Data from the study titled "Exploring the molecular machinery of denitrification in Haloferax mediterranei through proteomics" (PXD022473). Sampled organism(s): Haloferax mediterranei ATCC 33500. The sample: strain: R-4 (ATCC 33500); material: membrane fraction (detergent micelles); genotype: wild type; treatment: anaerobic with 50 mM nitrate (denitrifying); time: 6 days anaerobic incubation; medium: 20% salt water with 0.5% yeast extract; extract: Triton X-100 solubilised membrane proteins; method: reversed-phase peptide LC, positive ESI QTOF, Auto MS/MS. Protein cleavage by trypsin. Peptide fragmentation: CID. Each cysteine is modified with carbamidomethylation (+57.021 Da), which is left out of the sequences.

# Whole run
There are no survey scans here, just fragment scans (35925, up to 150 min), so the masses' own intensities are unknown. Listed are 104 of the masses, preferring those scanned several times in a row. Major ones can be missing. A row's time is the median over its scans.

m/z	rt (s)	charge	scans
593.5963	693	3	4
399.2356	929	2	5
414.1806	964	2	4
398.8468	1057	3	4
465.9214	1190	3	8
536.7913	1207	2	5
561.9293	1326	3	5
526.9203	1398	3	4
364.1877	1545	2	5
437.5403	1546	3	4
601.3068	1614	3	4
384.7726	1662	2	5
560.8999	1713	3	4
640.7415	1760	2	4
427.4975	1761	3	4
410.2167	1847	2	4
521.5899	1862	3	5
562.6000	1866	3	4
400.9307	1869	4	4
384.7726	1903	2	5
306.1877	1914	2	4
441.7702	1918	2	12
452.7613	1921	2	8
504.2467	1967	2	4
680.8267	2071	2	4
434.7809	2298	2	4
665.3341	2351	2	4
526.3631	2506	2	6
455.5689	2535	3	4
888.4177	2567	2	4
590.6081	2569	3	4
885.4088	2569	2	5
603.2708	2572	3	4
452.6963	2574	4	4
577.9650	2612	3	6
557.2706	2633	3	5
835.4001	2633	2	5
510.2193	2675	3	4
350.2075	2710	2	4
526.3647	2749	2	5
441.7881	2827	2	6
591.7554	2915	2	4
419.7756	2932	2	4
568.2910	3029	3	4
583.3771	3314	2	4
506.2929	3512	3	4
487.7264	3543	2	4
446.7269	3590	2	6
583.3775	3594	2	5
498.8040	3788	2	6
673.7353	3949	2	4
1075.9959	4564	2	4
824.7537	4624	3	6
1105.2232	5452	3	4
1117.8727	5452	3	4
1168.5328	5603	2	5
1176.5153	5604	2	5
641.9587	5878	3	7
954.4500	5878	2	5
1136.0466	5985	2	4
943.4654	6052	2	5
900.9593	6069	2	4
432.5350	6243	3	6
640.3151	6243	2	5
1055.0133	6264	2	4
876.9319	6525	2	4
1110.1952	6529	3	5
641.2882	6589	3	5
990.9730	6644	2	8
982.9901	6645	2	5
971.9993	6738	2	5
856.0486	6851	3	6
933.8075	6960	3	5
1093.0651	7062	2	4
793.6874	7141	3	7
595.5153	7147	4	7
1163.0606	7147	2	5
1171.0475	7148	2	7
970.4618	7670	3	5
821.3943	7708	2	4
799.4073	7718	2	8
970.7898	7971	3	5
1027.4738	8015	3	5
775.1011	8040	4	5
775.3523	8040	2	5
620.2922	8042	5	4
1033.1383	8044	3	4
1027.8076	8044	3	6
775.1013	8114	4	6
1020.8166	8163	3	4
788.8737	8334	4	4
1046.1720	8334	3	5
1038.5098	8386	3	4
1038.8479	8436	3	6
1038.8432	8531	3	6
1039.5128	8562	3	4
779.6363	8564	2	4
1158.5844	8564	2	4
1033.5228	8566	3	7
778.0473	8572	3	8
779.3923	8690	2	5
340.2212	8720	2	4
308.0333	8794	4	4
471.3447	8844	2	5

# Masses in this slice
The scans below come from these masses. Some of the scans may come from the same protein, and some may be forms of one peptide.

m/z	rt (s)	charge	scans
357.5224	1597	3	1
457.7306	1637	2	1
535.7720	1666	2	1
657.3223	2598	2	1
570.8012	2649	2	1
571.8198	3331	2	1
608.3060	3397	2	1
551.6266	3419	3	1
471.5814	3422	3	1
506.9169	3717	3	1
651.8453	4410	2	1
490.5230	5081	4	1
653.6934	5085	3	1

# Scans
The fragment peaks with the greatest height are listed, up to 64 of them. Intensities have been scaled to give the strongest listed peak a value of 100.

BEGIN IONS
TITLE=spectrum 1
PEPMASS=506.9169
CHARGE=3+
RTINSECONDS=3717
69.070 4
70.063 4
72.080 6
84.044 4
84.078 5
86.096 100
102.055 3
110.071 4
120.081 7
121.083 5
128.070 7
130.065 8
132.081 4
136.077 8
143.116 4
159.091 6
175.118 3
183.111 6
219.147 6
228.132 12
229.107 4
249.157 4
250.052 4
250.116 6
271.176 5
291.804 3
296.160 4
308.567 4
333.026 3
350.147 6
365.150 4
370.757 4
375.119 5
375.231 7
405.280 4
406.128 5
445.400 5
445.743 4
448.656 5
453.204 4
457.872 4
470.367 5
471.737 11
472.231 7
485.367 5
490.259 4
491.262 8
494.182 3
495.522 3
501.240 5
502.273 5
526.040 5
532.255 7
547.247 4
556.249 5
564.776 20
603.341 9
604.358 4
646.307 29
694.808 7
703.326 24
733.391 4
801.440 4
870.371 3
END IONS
Labelled peaks:
Imm-L/I: 86.10
Imm-H: 110.07
Imm-Y: 136.08
Imm-W: 159.09
y1: 175.12
b2: 228.13
y2-NH3: 271.18
internal-YW: 350.15
y3: 375.23
internal-SDHL: 453.20
y8²⁺: 471.74
y4: 490.26
precursor-NH3³⁺: 501.24
y9-NH3²⁺: 556.25
y9²⁺: 564.78
y5: 603.34
y10²⁺: 646.31
y11-NH3²⁺: 694.81
y11²⁺: 703.33
Match: INYWSDHLDSLR - 99%

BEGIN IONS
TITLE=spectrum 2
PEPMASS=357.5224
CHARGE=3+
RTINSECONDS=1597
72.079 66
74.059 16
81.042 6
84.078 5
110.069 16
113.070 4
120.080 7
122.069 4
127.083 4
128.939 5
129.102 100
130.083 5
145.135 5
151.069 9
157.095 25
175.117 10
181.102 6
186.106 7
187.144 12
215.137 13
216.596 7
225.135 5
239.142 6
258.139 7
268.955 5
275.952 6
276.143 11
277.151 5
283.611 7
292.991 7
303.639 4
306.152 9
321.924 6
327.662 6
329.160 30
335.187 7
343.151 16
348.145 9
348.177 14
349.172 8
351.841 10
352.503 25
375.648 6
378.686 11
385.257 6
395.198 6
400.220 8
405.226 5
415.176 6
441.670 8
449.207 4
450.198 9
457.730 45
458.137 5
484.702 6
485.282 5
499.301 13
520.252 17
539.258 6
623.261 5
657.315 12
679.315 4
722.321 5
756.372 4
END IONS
Labelled peaks:
Imm-V: 72.08
Imm-T: 74.06
Imm-H: 110.07
a2: 129.10
b2: 157.10
y1: 175.12
b3: 258.14
y5²⁺: 329.16
precursor-NH3³⁺: 351.84
y6²⁺: 378.69
y3: 405.23
y8-NH3²⁺: 449.21
y8²⁺: 457.73
y4: 520.25
y5: 657.32
y6: 756.37
Match: GVTGVHDMVR - 90%

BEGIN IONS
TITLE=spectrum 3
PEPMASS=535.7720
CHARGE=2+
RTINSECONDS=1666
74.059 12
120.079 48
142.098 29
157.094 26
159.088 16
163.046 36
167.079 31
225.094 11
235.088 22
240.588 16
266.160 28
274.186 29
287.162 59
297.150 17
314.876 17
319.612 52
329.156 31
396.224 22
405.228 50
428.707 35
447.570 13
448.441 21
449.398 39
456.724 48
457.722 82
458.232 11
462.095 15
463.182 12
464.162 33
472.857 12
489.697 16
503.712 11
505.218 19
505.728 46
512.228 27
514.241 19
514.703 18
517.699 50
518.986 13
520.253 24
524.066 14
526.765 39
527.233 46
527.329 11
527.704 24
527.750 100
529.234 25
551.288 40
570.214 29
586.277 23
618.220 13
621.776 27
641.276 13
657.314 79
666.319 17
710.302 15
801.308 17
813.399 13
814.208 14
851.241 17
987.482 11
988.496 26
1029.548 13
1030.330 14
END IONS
The same neutral mass as scan 2, at another charge. Shared peaks include that scan's y3, y4, y5, y5²⁺ and y8²⁺.
Labelled peaks:
Imm-T: 74.06
y2: 274.19
y5²⁺: 329.16
b5-H2O: 396.22
y3: 405.23
y8²⁺: 457.72
y4: 520.25
precursor-H2O²⁺: 526.77
b6: 551.29
y5: 657.31
b7: 666.32
y7: 813.40
Match: GVTGVHDMVR - 99%

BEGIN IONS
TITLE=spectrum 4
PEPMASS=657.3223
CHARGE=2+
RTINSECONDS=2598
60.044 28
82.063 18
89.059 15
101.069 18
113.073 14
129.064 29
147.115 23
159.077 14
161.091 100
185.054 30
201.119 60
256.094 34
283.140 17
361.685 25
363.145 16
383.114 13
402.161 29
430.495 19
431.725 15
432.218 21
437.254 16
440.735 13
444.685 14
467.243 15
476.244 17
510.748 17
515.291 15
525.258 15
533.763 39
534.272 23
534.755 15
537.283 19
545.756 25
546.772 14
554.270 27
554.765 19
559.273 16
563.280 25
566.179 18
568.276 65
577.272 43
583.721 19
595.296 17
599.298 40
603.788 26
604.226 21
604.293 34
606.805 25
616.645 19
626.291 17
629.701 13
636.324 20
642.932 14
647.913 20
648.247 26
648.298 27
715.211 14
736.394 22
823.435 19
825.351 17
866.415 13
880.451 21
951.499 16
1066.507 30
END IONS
Labelled peaks:
a1: 60.04
y2: 161.09
b2: 201.12
y4: 363.15
b9-H2O²⁺: 431.73
b4: 437.25
b9²⁺: 440.74
b10-H2O²⁺: 467.24
b10²⁺: 476.24
b11²⁺: 533.76
b12-H2O²⁺: 568.28
b12²⁺: 577.27
b13-H2O²⁺: 603.79
b13-H2O²⁺+i: 604.29
b7: 736.39
b8: 823.44
b9: 880.45
b10: 951.50
b11: 1066.51
Match: SLVHADLSGADSAA - 99%

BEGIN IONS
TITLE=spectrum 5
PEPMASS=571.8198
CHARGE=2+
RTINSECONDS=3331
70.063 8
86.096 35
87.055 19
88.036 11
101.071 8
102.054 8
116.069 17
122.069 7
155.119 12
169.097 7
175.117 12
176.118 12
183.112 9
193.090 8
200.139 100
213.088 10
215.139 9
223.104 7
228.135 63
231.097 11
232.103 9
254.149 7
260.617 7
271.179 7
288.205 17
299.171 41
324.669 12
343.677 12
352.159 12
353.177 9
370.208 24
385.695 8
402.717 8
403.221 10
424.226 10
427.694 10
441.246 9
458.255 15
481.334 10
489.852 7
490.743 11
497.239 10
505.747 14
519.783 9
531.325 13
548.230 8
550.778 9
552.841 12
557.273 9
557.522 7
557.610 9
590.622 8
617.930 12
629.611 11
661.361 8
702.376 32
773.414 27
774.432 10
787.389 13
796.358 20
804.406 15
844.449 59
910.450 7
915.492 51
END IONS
Labelled peaks:
Imm-L/I: 86.10
a1: 87.06
Imm-E: 102.05
y1: 175.12
a2: 200.14
b2: 228.14
a3: 271.18
y2: 288.21
b3: 299.17
b4-NH3: 353.18
b4: 370.21
b5-NH3: 424.23
b5: 441.25
y9²⁺: 458.26
y6: 702.38
y7: 773.41
y8: 844.45
y9: 915.49
Match: NLAAAGELDLR - 90%

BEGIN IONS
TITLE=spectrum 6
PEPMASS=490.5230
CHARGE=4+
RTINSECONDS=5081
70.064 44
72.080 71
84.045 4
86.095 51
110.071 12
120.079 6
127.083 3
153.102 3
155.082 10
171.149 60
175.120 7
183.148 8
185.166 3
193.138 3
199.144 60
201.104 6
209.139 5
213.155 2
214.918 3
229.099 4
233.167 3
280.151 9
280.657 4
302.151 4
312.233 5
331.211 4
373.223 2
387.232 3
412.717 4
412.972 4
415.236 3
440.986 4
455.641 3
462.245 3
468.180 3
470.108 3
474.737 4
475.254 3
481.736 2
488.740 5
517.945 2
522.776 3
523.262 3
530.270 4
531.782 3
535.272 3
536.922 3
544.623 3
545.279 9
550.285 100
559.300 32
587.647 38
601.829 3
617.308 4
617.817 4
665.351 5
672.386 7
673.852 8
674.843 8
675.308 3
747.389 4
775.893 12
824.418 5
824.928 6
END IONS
Labelled peaks:
Imm-P: 70.06
Imm-V: 72.08
Imm-L/I: 86.10
Imm-H: 110.07
Imm-F: 120.08
internal-PG: 155.08
a2: 171.15
y1: 175.12
b2: 199.14
internal-PM-CO: 201.10
internal-PM: 229.10
y5²⁺: 280.15
internal-PGF: 302.15
b3: 312.23
y3: 331.21
y15⁴⁺: 412.72
internal-LPGF: 415.24
y16⁴⁺: 440.99
y4: 462.25
y5: 559.30
y16³⁺: 587.65
y11²⁺: 617.31
y12-NH3²⁺: 665.35
y6: 672.39
y12²⁺: 673.85
y13²⁺: 747.39
y14²⁺: 775.89
y15²⁺: 824.42
Match: VVLPGFIDAHTHLPMVGR - 99%

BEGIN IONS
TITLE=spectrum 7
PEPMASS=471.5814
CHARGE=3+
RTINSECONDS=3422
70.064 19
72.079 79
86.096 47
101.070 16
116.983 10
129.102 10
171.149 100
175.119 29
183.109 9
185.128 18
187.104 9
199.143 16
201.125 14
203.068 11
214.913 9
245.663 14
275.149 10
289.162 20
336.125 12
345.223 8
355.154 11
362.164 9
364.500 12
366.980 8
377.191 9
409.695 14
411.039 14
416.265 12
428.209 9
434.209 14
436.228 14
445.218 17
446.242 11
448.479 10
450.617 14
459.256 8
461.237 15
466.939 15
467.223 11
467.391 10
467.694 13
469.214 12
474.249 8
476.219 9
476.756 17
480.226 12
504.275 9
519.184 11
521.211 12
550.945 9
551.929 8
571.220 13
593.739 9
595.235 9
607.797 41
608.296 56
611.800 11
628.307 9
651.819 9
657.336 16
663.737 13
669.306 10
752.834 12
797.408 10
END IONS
Labelled peaks:
Imm-V: 72.08
Imm-L/I: 86.10
a2: 171.15
y1: 175.12
b2: 199.14
y2: 289.16
b4: 461.24
y9²⁺: 476.76
y11²⁺: 607.80
y11²⁺+i: 608.30
y12²⁺: 657.34
y6: 669.31
Match: VVFDVALGHADNR - 99%

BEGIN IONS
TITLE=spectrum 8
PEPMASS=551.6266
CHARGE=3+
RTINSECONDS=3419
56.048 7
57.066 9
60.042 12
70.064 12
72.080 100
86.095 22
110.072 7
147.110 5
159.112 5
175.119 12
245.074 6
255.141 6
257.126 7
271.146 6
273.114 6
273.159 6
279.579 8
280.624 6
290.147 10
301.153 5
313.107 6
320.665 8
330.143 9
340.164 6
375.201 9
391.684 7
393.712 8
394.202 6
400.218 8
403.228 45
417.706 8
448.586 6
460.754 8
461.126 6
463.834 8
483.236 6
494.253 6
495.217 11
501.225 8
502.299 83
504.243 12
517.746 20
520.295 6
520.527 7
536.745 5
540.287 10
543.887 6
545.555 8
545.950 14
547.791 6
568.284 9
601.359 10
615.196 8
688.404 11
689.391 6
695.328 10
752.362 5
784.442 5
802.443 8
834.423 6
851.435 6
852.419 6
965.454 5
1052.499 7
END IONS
Labelled peaks:
Imm-V: 72.08
Imm-L/I: 86.10
Imm-H: 110.07
y1: 175.12
b2: 245.07
y2: 290.15
internal-VNS: 301.15
internal-VNSV: 400.22
y3: 403.23
b9²⁺: 483.24
b4: 495.22
y4: 502.30
b10-H2O²⁺: 517.75
y10-H2O²⁺: 520.30
precursor-NH3³⁺: 545.95
y5: 601.36
y6: 688.40
b6: 695.33
b7: 752.36
y7-H2O: 784.44
y7: 802.44
b8: 851.44
b9: 965.45
b10: 1052.50
Match: EDLHTVGVNSVVLDR - 99%

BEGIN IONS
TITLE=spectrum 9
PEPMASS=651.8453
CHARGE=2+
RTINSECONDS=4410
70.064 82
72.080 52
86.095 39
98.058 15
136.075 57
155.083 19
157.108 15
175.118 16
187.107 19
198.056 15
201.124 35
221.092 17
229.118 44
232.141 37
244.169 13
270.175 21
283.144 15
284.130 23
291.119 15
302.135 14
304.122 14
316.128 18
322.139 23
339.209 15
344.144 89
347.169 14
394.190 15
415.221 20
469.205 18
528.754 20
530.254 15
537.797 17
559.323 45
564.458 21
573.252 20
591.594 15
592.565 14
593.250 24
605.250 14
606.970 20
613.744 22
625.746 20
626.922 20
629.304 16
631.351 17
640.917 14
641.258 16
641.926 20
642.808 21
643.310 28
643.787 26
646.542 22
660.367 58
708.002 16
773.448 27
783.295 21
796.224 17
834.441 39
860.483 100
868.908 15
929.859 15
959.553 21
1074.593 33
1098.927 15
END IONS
Labelled peaks:
Imm-V: 72.08
Imm-L/I: 86.10
y1-H2O: 157.11
y1: 175.12
a2: 201.12
b2: 229.12
y2: 232.14
internal-DVS: 302.14
b3: 344.14
y3: 347.17
internal-IDVS: 415.22
b5: 530.25
y10²⁺: 537.80
y5: 559.32
y6: 660.37
y7: 773.45
y8: 860.48
y9: 959.55
y10: 1074.59
Match: DIDVSLTIVDGR - 90%

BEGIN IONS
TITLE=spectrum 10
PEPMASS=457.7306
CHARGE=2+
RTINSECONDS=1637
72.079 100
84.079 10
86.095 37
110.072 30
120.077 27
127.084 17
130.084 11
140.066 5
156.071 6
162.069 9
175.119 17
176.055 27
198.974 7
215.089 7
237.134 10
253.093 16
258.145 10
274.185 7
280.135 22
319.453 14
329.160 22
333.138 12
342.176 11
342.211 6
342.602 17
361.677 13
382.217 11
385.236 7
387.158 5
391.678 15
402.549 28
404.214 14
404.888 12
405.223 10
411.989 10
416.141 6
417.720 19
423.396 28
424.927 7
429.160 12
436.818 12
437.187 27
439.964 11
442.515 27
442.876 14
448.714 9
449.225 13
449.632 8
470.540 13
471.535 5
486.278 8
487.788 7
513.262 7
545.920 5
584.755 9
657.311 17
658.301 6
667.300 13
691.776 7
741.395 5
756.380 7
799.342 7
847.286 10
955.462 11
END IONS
Against scan 3, this peptide measures about 156.08 Da lighter. The peaks in common include scan 3's y2, y3, y5 and y5²⁺.
Labelled peaks:
Imm-V: 72.08
Imm-H: 110.07
y1: 175.12
b3: 258.15
y2: 274.19
y5²⁺: 329.16
y3: 405.22
y5: 657.31
y6: 756.38
Match: TGVHDMVR - 60%

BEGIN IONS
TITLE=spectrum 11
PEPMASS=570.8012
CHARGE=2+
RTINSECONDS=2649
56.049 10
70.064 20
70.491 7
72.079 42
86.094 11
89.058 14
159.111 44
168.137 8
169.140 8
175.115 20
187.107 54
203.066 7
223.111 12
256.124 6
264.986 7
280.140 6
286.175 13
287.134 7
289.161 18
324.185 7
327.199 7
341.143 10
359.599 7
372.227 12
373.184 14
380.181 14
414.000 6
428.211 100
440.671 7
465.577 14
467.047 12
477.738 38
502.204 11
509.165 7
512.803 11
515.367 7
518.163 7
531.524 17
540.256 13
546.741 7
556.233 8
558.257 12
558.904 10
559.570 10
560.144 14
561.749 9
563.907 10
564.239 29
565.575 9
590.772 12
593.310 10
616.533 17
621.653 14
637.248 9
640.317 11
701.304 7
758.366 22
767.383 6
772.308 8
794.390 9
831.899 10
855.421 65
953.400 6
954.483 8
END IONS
Labelled peaks:
Imm-P: 70.06
Imm-V: 72.08
Imm-L/I: 86.09
a2: 159.11
y1: 175.12
b2: 187.11
b3: 286.18
y7²⁺: 428.21
y8²⁺: 477.74
y6: 758.37
y7: 855.42
y8: 954.48
Match: SVVPPLEEDR - 90%

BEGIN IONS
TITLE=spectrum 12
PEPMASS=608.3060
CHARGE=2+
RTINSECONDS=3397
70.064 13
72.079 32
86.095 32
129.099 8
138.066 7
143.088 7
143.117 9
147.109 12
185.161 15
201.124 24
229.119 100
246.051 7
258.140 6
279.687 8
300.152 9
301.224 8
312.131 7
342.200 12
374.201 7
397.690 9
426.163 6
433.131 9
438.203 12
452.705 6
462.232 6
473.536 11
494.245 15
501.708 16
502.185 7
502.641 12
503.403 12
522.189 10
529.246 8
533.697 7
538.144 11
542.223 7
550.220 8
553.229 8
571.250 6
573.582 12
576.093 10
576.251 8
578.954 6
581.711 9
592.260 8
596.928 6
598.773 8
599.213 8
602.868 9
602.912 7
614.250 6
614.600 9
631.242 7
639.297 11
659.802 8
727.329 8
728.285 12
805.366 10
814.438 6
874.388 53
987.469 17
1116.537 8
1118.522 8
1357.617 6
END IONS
Labelled peaks:
Imm-P: 70.06
Imm-V: 72.08
Imm-L/I: 86.10
y1: 147.11
a2: 201.12
b2: 229.12
y2-H2O: 258.14
b3: 342.20
y3: 462.23
y8²⁺: 494.25
internal-PDEAWE: 728.29
y7: 874.39
y8: 987.47
y9: 1116.54
Match: VELPDEAWEK - 90%

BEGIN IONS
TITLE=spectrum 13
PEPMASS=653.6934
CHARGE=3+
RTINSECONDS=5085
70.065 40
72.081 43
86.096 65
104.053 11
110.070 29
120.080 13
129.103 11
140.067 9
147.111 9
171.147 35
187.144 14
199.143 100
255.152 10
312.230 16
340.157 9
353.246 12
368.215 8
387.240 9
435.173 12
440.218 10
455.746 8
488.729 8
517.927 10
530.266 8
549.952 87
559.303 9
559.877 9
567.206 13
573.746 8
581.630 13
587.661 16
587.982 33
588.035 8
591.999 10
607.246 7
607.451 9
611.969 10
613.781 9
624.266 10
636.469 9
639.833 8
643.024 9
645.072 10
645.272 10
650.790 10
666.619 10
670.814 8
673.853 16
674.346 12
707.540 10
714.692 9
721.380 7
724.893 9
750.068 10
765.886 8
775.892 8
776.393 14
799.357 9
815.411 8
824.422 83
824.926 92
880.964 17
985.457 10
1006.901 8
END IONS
The same neutral mass as scan 6, at another charge and at about the same time. Shared peaks include that scan's b2, b3, y5, y12²⁺, y14²⁺ and y15²⁺.
Labelled peaks:
Imm-P: 70.07
Imm-V: 72.08
Imm-L/I: 86.10
Imm-M: 104.05
Imm-H: 110.07
Imm-F: 120.08
a2: 171.15
b2: 199.14
b3: 312.23
y8²⁺: 455.75
y15³⁺: 549.95
y5: 559.30
y12²⁺: 673.85
y14²⁺: 775.89
y14²⁺+i: 776.39
y15-H2O²⁺: 815.41
y15²⁺: 824.42
y15²⁺+i: 824.93
y16²⁺: 880.96
Match: VVLPGFIDAHTHLPMVGR - 90%

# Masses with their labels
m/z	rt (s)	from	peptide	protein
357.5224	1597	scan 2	GVTGVHDMVR	Amidohydrolase (I3R7S6)
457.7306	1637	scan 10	TGVHDMVR (uncertain)	Amidohydrolase (I3R7S6), if the peptide is right
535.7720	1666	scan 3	GVTGVHDMVR	Amidohydrolase (I3R7S6)
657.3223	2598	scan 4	SLVHADLSGADSAA	Amidohydrolase (I3R7S6)
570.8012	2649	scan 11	SVVPPLEEDR	hutH
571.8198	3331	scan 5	NLAAAGELDLR	Amidohydrolase (I3R7S6)
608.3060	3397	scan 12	VELPDEAWEK	hutH
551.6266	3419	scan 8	EDLHTVGVNSVVLDR	Amidohydrolase (I3R7S6)
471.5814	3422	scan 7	VVFDVALGHADNR	Uncharacterized protein (I3R5J5)
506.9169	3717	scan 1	INYWSDHLDSLR	Amidohydrolase (I3R7S6)
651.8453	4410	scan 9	DIDVSLTIVDGR	Amidohydrolase (I3R7S6)
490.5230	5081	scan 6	VVLPGFIDAHTHLPMVGR	Amidohydrolase (I3R7S6)
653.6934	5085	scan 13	VVLPGFIDAHTHLPMVGR	Amidohydrolase (I3R7S6)

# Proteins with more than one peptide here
- Scans 1, 2, 3, 4, 5, 6, 8, 9 and 13: 7 peptides of Amidohydrolase (HFX_2608, I3R7S6). These scans cover residues 60-91, 163-177, 232-241, 251-261, 264-275 and 519-530 of its 537 residues. Scan 10 may belong here too.
- Scans 11 and 12: 2 peptides of Probable histidine ammonia-lyase (hutH, I3RB43). These scans cover residues 32-41 and 489-498 of its 525 residues.